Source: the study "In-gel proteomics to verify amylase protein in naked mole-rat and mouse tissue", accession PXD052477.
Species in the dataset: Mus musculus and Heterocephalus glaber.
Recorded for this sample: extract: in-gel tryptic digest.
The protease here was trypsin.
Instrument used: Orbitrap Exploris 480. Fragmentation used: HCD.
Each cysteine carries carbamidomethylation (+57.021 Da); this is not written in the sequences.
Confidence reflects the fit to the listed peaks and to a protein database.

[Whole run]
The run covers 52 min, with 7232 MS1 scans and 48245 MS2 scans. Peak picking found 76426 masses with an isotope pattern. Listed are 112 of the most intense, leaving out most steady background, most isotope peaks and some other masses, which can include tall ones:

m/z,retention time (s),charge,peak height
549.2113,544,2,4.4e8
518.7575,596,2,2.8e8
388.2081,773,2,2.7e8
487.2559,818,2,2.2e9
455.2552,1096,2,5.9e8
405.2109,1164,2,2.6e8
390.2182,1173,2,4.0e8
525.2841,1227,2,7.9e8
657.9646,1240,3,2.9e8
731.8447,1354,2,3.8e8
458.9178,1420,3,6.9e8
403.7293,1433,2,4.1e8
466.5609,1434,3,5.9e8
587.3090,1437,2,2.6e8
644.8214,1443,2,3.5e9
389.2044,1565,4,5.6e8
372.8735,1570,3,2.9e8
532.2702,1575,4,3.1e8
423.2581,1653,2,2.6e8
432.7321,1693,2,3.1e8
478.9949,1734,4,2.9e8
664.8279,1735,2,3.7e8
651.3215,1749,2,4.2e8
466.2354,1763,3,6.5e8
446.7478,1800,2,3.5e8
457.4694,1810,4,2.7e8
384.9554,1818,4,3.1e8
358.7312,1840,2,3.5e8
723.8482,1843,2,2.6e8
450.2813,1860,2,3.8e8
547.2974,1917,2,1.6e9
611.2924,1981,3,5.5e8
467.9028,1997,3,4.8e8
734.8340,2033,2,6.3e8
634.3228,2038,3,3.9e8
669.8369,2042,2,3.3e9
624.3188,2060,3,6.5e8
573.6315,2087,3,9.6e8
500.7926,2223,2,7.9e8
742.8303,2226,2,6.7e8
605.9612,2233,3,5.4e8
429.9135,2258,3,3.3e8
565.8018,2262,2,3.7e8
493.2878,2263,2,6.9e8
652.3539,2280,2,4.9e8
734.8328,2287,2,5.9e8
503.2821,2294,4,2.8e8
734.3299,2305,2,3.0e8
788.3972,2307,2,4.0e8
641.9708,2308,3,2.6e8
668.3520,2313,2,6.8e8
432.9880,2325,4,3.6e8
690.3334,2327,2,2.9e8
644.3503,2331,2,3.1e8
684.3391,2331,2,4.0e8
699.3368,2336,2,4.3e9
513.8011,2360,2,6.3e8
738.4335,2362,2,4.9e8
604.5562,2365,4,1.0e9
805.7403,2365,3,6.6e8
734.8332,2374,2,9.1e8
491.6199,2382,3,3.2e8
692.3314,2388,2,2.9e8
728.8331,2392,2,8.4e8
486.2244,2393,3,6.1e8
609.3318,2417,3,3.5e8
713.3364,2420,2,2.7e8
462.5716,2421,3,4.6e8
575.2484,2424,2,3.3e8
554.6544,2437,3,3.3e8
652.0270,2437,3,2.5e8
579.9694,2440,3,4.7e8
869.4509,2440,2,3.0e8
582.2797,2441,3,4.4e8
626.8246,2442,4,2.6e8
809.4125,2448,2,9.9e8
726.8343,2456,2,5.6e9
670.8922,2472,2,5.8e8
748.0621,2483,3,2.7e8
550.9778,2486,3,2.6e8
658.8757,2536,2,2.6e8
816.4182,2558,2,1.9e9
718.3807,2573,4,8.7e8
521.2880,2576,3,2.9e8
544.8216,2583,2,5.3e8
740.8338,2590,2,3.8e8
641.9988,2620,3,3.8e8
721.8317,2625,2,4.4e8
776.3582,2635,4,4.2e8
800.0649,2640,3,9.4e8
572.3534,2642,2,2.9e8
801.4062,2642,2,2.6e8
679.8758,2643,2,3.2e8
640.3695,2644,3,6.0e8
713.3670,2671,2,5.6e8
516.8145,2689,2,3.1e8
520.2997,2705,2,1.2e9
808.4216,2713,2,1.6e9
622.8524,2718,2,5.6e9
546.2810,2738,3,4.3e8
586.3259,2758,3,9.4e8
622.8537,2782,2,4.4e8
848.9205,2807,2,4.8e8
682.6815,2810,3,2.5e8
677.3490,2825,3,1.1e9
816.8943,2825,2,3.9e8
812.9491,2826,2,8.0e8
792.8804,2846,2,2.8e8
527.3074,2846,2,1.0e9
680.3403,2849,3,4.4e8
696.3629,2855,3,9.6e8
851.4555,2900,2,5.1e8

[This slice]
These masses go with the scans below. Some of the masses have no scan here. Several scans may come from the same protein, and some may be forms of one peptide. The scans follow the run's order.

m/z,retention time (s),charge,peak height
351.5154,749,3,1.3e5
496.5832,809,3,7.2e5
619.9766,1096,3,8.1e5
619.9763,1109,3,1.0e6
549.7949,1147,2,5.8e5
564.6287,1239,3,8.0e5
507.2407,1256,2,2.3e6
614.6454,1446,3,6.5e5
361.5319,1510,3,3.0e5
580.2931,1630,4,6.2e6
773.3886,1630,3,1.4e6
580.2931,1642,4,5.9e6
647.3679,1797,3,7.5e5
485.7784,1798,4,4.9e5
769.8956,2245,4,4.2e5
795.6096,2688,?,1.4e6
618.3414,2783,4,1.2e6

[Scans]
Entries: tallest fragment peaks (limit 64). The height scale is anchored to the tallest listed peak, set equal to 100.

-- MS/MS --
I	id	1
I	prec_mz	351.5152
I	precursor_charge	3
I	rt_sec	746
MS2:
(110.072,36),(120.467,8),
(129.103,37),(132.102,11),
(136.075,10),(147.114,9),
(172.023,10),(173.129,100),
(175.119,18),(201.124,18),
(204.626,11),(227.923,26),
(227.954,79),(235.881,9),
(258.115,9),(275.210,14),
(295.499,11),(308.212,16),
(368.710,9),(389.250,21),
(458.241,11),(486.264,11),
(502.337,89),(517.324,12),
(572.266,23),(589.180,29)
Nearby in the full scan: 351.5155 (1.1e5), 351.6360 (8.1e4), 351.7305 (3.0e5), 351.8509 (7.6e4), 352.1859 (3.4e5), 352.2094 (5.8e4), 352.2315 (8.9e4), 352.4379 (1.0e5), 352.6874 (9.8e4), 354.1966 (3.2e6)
First choice: no peptide assigned

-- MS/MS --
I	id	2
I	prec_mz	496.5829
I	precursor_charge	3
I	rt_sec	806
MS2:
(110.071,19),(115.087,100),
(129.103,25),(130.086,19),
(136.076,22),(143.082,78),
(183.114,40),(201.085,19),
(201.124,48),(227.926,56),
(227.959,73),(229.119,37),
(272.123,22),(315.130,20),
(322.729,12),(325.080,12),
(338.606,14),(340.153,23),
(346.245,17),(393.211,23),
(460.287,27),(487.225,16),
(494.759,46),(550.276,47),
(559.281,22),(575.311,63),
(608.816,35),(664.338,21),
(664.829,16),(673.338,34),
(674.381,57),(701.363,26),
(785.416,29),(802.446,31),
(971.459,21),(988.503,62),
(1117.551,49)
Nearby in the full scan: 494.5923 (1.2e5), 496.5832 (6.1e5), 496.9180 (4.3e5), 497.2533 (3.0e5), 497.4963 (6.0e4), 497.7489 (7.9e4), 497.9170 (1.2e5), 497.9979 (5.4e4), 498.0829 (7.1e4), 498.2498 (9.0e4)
First choice: AAEVEGEQVDNKAK (99%)
Protein: Mitochondrial proton/calcium exchanger protein (LETM1, A0A0P6J8A7, Heterocephalus glaber)
Explained peaks: 115.09 [a2] | 129.10 [y1-H2O] | 130.09 [y1-NH3] | 143.08 [b2] | 201.09 [int AE] | 201.12 [y2-NH3] | 229.12 [int EV] | 272.12 [b3] | 315.13 [int GEQ] | 346.25 [y3] | 393.21 [y7-NH3 2+] | 460.29 [y4] | 494.76 [y9 2+] | 550.28 [y10-H2O 2+] | 559.28 [y10 2+] | 575.31 [y5] | 608.82 [y11 2+] | 664.34 [y12-H2O 2+] | 664.83 [y12-NH3 2+] | 673.34 [y12 2+] | 674.38 [y6] | 785.42 [y7-NH3] | 802.45 [y7] | 988.50 [y9] | 1117.55 [y10]

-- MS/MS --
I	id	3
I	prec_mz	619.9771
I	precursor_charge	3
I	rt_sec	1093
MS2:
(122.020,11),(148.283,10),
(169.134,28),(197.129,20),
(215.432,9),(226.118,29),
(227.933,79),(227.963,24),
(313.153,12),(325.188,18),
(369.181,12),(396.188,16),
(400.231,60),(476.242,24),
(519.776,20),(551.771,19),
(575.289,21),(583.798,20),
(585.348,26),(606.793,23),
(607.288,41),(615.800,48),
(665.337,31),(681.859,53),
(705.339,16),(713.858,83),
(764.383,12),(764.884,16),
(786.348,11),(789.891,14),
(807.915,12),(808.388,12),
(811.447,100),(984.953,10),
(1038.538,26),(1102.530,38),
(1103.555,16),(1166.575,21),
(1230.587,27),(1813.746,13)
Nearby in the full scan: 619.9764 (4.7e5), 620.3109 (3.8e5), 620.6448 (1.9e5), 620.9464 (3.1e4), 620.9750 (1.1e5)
First choice: GSVSTPVQGSM(ox)PEGKPQR (99%)
Protein: Arf-GAP domain and FG repeat-containing protein 2 (AGFG2, A0A0P6J9A4, Heterocephalus glaber)
Explained peaks: 169.13 [int PV-CO] | 197.13 [int PV] | 226.12 [b3-H2O] | 313.15 [b4-H2O] | 325.19 [int PVQ] | 400.23 [y3] | 551.77 [y10 2+] | 583.80 [y11-CH4SO 2+] | 585.35 [y5] | 606.79 [y11-H2O 2+] | 607.29 [y11-NH3 2+] | 615.80 [y11 2+] | 665.34 [y12 2+] | 681.86 [y13-CH4SO 2+] | 705.34 [y13-NH3 2+] | 713.86 [y13 2+] | 764.38 [y14 2+] | 764.88 [y14 2+ M+1] | 807.92 [y15 2+] | 811.45 [y7] | 1038.54 [y10-CH4SO] | 1102.53 [y10] | 1230.59 [y11]

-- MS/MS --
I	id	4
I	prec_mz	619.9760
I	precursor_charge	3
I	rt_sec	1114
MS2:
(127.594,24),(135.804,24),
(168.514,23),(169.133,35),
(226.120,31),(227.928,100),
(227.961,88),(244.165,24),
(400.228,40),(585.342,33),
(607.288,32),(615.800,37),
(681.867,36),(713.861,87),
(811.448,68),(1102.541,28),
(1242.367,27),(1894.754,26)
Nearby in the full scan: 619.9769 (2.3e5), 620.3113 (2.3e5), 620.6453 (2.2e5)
Same precursor as scan 3 and at about the same time. The peaks in common include that scan's y3, y5, y7, y10, y11 2+ and y13 2+.
First choice: GSVSTPVQGSM(ox)PEGKPQR (90%)
Protein: Arf-GAP domain and FG repeat-containing protein 2 (AGFG2, A0A0P6J9A4, Heterocephalus glaber)
Explained peaks: 226.12 [b3-H2O] | 400.23 [y3] | 585.34 [y5] | 607.29 [y11-NH3 2+] | 615.80 [y11 2+] | 681.87 [y13-CH4SO 2+] | 713.86 [y13 2+] | 811.45 [y7] | 1102.54 [y10]

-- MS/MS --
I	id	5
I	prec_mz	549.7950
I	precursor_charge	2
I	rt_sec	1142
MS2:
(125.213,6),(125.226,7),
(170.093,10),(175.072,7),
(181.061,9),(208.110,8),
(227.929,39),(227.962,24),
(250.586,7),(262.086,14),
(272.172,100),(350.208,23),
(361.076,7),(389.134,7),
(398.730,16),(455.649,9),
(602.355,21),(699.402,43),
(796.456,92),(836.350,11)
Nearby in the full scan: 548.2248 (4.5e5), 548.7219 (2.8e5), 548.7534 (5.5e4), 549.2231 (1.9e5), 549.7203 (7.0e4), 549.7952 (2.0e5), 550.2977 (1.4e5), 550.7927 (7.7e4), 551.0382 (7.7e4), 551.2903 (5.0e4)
First choice: SSQPPPLSSAK (90%)
Protein: Arf-GAP domain and FG repeat-containing protein 2 (AGFG2, A0A0P6J9A4, Heterocephalus glaber)
Explained peaks: 175.07 [b2] | 350.21 [y7 2+] | 398.73 [y8 2+] | 602.36 [y6] | 699.40 [y7] | 796.46 [y8]

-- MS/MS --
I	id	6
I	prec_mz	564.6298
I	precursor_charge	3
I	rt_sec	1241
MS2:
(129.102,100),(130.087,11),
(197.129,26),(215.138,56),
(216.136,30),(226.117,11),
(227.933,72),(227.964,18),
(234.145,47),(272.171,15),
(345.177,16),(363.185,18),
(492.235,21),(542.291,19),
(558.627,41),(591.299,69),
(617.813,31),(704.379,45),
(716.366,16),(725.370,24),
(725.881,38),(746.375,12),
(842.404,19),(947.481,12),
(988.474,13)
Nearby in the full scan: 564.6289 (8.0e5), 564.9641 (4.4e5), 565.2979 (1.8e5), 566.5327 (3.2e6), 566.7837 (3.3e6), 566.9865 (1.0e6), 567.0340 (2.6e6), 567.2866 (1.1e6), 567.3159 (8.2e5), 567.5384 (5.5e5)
First choice: ELSKTGEDKLVEESK (99%)
Protein: Mitochondrial proton/calcium exchanger protein (LETM1, A0A0P6J8A7, Heterocephalus glaber)
Explained peaks: 129.10 [y1-H2O] | 130.09 [y1-NH3] | 215.14 [a2] | 216.14 [y2-H2O] | 234.15 [y2] | 345.18 [y3-H2O] | 363.19 [y3] | 492.24 [y4] | 542.29 [b5-NH3] | 558.63 [prec-H2O 3+] | 591.30 [y5] | 617.81 [y11 2+] | 704.38 [y6] | 716.37 [y13-H2O 2+] | 725.37 [y13 2+] | 842.40 [b8-H2O]

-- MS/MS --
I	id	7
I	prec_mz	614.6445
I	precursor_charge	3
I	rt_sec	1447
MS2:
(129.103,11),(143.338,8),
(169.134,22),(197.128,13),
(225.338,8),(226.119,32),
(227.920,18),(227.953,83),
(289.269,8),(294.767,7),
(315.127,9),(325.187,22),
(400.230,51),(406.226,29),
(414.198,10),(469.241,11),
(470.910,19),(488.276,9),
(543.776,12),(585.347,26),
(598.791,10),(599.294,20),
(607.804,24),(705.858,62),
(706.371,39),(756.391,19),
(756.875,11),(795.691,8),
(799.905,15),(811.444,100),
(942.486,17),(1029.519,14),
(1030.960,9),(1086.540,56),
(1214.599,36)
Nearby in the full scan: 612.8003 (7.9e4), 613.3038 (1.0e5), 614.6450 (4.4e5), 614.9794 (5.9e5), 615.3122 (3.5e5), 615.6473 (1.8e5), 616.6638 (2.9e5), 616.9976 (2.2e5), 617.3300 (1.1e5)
Against scan 4, this peptide measures about 15.99 Da lighter. Recurring here: that scan's y3, y5 and y7. Shifted by that mass, divided by the ion's charge: that scan's y10 to 1086.54, y11 2+ to 607.80, y13 2+ to 705.86.
First choice: GSVSTPVQGSMPEGKPQR (99%)
Protein: Arf-GAP domain and FG repeat-containing protein 2 (AGFG2, A0A0P6J9A4, Heterocephalus glaber)
Explained peaks: 169.13 [int PV-CO] | 197.13 [int PV] | 226.12 [b3-H2O] | 325.19 [int PVQ] | 400.23 [y3] | 406.23 [y7 2+] | 414.20 [b5-H2O] | 469.24 [int PVQGS] | 543.78 [y10 2+] | 585.35 [y5] | 599.29 [y11-NH3 2+] | 607.80 [y11 2+] | 705.86 [y13 2+] | 756.39 [b8] | 799.91 [y15 2+] | 811.44 [y7] | 942.49 [y8] | 1029.52 [y9] | 1086.54 [y10] | 1214.60 [y11]

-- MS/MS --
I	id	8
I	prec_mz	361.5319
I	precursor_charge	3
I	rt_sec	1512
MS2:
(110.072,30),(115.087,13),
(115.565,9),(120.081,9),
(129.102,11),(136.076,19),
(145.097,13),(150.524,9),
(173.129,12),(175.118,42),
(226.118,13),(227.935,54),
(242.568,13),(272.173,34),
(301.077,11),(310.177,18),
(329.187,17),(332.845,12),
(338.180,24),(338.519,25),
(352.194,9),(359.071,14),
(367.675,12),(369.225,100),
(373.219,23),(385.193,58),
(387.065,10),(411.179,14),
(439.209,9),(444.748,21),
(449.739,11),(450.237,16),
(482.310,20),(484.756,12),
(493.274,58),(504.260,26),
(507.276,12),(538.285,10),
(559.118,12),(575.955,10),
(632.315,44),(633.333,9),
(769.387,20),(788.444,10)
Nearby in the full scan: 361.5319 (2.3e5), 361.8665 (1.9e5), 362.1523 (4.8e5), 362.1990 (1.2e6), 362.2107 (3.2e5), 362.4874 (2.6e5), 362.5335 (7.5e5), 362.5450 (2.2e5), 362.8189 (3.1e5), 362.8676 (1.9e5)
First choice: LSIHQMPTR (90%)
Protein: Alpha-L-fucosidase (Fuca2, G5BL57, Heterocephalus glaber)
Explained peaks: 110.07 [immonium H] | 173.13 [a2] | 175.12 [y1] | 338.18 [int SIH] | 373.22 [y3] | 385.19 [y6 2+] | 504.26 [y4] | 632.32 [y5] | 769.39 [y6]

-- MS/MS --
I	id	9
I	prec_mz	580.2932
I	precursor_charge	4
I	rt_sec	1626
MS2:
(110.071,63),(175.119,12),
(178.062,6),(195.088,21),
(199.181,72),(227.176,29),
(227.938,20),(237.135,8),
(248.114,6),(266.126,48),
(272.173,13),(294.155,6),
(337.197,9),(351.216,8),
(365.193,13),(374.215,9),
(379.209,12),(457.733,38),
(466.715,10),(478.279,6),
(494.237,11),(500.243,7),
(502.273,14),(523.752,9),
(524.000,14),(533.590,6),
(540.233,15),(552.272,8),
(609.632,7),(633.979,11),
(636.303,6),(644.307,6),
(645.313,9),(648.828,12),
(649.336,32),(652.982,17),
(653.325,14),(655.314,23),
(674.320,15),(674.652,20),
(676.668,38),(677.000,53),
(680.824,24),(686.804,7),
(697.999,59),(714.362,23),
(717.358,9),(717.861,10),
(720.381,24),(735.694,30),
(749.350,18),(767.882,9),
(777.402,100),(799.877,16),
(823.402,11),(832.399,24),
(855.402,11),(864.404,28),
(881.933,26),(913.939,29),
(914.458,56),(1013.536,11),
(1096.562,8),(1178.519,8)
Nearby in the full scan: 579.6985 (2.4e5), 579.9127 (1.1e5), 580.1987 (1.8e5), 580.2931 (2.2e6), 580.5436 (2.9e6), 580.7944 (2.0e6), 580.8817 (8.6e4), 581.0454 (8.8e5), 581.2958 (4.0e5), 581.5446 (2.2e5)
First choice: ILAGHVETHAEM(ox)VHGAFQAQR (75%)
Explained peaks: 110.07 [immonium H] | 175.12 [y1] | 195.09 [int GH] | 199.18 [a2] | 227.18 [b2] | 237.14 [int HV] | 266.13 [int AGH] | 294.16 [int GHV] | 365.19 [int AGHV] | 374.22 [y3] | 379.21 [int LAGH] | 457.73 [y8 2+] | 502.27 [y4] | 523.75 [y19 4+] | 524.00 [y19 4+ M+1] | 533.59 [b15 3+] | 609.63 [y16 3+] | 636.30 [y11-H2O 2+] | 644.31 [b12-H2O 2+] | 645.31 [y11 2+] | 648.83 [y12-CH4SO 2+] | 649.34 [y5] | 653.33 [b12 2+] | 655.31 [y17 3+] | 674.32 [y18 3+] | 674.65 [y18 3+ M+1] | 680.82 [y12 2+] | 698.00 [y19 3+] | 717.36 [y13-CH4SO 2+] | 717.86 [y13-CH4SO 2+ M+1] | 720.38 [y6] | 735.69 [y20 3+] | 749.35 [y13 2+] | 777.40 [y7] | 832.40 [y15-CH4SO 2+] | 855.40 [y15-H2O 2+] | 864.40 [y15 2+] | 881.93 [y16-CH4SO 2+] | 913.94 [y16 2+] | 914.46 [y8] | 1013.54 [y9] | 1096.56 [y10-CH4SO]

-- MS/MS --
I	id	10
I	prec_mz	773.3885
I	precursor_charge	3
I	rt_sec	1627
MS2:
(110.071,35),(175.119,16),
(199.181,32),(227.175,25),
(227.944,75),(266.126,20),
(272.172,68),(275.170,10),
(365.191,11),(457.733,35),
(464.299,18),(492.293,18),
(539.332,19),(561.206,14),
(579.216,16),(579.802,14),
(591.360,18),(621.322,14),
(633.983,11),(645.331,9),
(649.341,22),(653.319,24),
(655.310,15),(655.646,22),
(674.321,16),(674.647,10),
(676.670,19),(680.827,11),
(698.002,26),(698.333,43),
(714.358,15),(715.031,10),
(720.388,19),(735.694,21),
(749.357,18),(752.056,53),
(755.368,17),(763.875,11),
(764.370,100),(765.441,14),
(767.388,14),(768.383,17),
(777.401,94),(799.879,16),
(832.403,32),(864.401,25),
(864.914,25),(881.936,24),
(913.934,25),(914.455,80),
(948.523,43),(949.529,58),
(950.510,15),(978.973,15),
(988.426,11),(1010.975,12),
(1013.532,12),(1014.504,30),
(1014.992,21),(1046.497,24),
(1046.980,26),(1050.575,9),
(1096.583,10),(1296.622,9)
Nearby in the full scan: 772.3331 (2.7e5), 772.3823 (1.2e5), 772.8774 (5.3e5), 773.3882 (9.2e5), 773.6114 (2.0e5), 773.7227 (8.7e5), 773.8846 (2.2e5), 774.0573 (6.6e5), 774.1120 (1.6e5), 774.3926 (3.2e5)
First choice: ILAGHVETHAEM(ox)VHGAFQAQR (75%)
Explained peaks: 110.07 [immonium H] | 175.12 [y1] | 199.18 [a2] | 227.18 [b2] | 266.13 [int AGH] | 365.19 [int AGHV] | 457.73 [y8 2+] | 464.30 [a5] | 492.29 [b5] | 579.80 [b11 2+] | 591.36 [b6] | 649.34 [y5] | 653.32 [b12 2+] | 674.32 [y18 3+] | 680.83 [y12 2+] | 698.00 [y19 3+] | 698.33 [y19 3+ M+1] | 720.39 [y6] | 735.69 [y20 3+] | 749.36 [y13 2+] | 752.06 [prec-CH4SO 3+] | 767.39 [prec-H2O 3+] | 777.40 [y7] | 832.40 [y15-CH4SO 2+] | 864.40 [y15 2+] | 881.94 [y16-CH4SO 2+] | 913.93 [y16 2+] | 914.46 [y8] | 978.97 [y18-CH4SO 2+] | 1010.98 [y18 2+] | 1013.53 [y9] | 1046.50 [y19 2+]

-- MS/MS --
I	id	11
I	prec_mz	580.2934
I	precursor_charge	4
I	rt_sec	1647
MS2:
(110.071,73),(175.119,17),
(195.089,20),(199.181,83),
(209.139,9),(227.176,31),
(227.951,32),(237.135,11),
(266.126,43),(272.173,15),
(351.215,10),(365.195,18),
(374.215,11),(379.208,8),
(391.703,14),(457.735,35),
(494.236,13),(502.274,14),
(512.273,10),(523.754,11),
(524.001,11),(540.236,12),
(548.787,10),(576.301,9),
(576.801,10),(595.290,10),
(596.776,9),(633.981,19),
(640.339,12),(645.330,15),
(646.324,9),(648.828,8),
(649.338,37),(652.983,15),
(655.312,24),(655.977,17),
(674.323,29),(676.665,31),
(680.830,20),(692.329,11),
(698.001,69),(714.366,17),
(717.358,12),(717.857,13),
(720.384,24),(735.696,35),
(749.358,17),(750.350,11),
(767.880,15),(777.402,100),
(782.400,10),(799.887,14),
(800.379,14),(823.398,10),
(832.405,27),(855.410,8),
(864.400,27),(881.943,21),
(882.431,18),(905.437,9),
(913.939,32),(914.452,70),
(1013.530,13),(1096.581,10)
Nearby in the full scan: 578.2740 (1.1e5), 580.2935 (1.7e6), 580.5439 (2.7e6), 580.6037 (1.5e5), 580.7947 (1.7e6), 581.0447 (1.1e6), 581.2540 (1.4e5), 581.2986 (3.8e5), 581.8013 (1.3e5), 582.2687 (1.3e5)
First choice: ILAGHVETHAEM(ox)VHGAFQAQR (75%)
Explained peaks: 110.07 [immonium H] | 175.12 [y1] | 195.09 [int GH] | 199.18 [a2] | 209.14 [int HV-CO] | 227.18 [b2] | 237.14 [int HV] | 266.13 [int AGH] | 365.20 [int AGHV] | 374.22 [y3] | 379.21 [int LAGH] | 457.74 [y8 2+] | 502.27 [y4] | 523.75 [y19 4+] | 524.00 [y19 4+ M+1] | 648.83 [y12-CH4SO 2+] | 649.34 [y5] | 655.31 [y17 3+] | 674.32 [y18 3+] | 680.83 [y12 2+] | 698.00 [y19 3+] | 717.36 [y13-CH4SO 2+] | 717.86 [y13-CH4SO 2+ M+1] | 720.38 [y6] | 735.70 [y20 3+] | 749.36 [y13 2+] | 777.40 [y7] | 799.89 [b15 2+] | 832.41 [y15-CH4SO 2+] | 855.41 [y15-H2O 2+] | 864.40 [y15 2+] | 881.94 [y16-CH4SO 2+] | 905.44 [y16-NH3 2+] | 913.94 [y16 2+] | 914.45 [y8] | 1013.53 [y9]

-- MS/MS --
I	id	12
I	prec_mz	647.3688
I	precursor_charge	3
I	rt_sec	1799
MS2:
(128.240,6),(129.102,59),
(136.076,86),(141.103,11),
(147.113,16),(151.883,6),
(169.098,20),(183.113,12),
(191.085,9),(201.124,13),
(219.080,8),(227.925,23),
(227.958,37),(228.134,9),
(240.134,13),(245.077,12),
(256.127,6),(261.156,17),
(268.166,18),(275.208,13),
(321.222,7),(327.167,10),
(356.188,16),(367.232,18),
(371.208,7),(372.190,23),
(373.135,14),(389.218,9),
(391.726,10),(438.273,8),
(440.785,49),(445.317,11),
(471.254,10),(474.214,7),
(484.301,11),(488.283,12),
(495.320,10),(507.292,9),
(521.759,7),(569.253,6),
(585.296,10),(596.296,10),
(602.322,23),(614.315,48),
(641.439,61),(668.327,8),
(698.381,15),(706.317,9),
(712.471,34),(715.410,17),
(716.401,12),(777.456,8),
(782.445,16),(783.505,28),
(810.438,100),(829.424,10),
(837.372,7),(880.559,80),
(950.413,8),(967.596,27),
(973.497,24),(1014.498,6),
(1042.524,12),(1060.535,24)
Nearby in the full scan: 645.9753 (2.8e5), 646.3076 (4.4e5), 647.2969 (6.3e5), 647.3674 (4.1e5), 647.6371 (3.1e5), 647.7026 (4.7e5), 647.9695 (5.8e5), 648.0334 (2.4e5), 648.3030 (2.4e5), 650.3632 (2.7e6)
First choice: KLEEGGPVYSPAAPVAVKK (99%)
Protein: Mitochondrial proton/calcium exchanger protein (LETM1, A0A0P6J8A7, Heterocephalus glaber)
Explained peaks: 129.10 [y1-H2O] | 136.08 [immonium Y] | 141.10 [int PA-CO] | 147.11 [y1] | 169.10 [int PA] | 240.13 [int PAA] | 268.17 [int APV] | 275.21 [y2] | 321.22 [y6 2+] | 327.17 [int SPAA] | 356.19 [b7 2+] | 367.23 [int PVAV] | 373.14 [int EEGG] | 440.79 [y9 2+] | 445.32 [y4] | 484.30 [y10 2+] | 507.29 [int PAAPVA] | 521.76 [b10-H2O 2+] | 596.30 [b6-H2O] | 614.32 [b6] | 641.44 [y6] | 712.47 [y7] | 782.45 [a8] | 783.51 [y8] | 810.44 [b8] | 880.56 [y9] | 967.60 [y10] | 973.50 [b9] | 1042.52 [b10-H2O] | 1060.54 [b10]
Likely interfering peptide: MSMKEVDEQM(ox)LNVQNK (3+), giving 219.08 [b2] | 261.16 [y2] | 389.22 [y3] | 488.28 [y4] | 602.32 [y5] | 715.41 [y6]

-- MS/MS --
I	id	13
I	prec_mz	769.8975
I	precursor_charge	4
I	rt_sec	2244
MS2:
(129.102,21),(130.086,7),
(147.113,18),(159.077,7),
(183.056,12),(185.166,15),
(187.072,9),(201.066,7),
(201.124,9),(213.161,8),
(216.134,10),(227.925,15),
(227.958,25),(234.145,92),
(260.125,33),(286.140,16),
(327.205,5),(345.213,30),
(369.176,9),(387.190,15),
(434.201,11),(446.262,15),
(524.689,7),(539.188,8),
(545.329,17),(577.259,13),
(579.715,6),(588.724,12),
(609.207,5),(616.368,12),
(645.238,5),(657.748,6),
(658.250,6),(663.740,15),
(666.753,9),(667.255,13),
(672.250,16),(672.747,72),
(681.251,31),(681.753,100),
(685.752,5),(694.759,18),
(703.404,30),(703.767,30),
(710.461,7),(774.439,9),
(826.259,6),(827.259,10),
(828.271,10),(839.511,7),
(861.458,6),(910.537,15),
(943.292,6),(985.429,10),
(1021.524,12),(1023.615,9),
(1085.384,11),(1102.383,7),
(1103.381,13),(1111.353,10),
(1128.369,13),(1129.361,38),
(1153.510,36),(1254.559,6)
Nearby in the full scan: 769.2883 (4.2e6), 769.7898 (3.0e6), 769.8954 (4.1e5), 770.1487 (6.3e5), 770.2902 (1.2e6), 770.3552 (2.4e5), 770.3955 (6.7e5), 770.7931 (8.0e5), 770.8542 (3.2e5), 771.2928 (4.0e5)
First choice: VLQQKLEAIEDDSVKETDSSSASAVTPTK (99%)
Protein: Ubiquitin carboxyl-terminal hydrolase (GW7_00893, G5BTS3, Heterocephalus glaber)
Explained peaks: 129.10 [y1-H2O] | 130.09 [y1-NH3] | 147.11 [y1] | 185.17 [a2] | 213.16 [b2] | 327.21 [y3-H2O] | 345.21 [y3] | 446.26 [y4] | 545.33 [y5] | 616.37 [y6] | 703.40 [y7] | 710.46 [b6] | 774.44 [y8] | 839.51 [b7] | 861.46 [y9] | 910.54 [b8] | 1021.52 [b18 2+] | 1023.62 [b9]

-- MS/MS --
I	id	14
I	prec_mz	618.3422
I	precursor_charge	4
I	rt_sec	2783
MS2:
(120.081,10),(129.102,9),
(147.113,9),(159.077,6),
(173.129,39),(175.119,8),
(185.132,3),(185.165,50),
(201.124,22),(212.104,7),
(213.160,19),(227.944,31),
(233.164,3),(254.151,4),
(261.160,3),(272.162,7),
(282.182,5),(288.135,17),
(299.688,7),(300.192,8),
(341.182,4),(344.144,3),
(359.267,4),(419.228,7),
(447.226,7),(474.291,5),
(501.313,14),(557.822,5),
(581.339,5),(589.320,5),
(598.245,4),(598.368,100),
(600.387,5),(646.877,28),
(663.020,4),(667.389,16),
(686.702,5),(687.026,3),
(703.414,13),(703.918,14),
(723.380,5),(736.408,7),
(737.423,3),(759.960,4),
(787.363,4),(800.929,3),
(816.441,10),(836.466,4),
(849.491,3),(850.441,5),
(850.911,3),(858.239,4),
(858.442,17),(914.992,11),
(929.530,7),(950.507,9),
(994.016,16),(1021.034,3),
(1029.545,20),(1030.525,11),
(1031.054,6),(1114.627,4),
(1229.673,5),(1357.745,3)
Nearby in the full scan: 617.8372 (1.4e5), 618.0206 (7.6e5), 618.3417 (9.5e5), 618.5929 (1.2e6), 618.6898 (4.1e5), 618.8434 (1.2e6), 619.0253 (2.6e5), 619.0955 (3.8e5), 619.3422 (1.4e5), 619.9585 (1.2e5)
First choice: LVSLASALDENKDGKINIDDLVK (99%)
Protein: Mitochondrial proton/calcium exchanger protein (LETM1, A0A0P6J8A7, Heterocephalus glaber)
Explained peaks: 129.10 [y1-H2O] | 147.11 [y1] | 185.17 [a2] | 213.16 [b2] | 254.15 [int SLA-H2O] | 272.16 [int SLA] | 282.18 [b3-H2O] | 300.19 [b3] | 344.14 [int IDD] | 359.27 [y3] | 474.29 [y4] | 557.82 [y10 2+] | 589.32 [y5] | 663.02 [y18 3+] | 686.70 [y19 3+] | 736.41 [y13 2+] | 800.93 [y14 2+] | 816.44 [y7] | 858.44 [y15 2+] | 914.99 [y16 2+] | 929.53 [y8] | 950.51 [y17 2+] | 994.02 [y18 2+] | 1021.03 [y19-NH3 2+] | 1029.55 [y19 2+] | 1114.63 [y10] | 1229.67 [y11] | 1357.75 [y12]

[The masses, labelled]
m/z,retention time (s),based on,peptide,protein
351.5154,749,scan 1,not assigned,-
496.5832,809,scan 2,AAEVEGEQVDNKAK,LETM1
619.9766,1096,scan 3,GSVSTPVQGSM(ox)PEGKPQR,AGFG2
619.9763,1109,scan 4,GSVSTPVQGSM(ox)PEGKPQR,AGFG2
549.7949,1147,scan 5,SSQPPPLSSAK,AGFG2
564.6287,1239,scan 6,ELSKTGEDKLVEESK,LETM1
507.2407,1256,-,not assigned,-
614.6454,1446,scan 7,GSVSTPVQGSMPEGKPQR,AGFG2
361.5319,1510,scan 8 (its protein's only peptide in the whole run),LSIHQMPTR,Fuca2 (rests on one peptide)
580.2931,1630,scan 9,ILAGHVETHAEM(ox)VHGAFQAQR (uncertain),-
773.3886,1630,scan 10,ILAGHVETHAEM(ox)VHGAFQAQR (uncertain),-
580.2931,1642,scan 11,ILAGHVETHAEM(ox)VHGAFQAQR (uncertain),-
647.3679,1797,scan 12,KLEEGGPVYSPAAPVAVKK,LETM1
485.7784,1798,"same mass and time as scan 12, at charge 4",KLEEGGPVYSPAAPVAVKK,LETM1
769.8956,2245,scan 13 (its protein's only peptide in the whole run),VLQQKLEAIEDDSVKETDSSSASAVTPTK,Ubiquitin carboxyl-terminal hydrolase (G5BTS3) (rests on one peptide)
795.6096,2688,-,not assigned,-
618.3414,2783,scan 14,LVSLASALDENKDGKINIDDLVK,LETM1

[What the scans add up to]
- Scans 2, 6, 12 and 14: 4 peptides of Mitochondrial proton/calcium exchanger protein (LETM1, A0A0P6J8A7, Heterocephalus glaber). These scans cover residues 132-150, 451-464, 591-605 and 670-692 of its 741 residues.
- Scans 3, 4, 5 and 7: 2 peptides of Arf-GAP domain and FG repeat-containing protein 2 (AGFG2, A0A0P6J9A4, Heterocephalus glaber). These scans cover residues 159-176 and 209-219 of its 489 residues.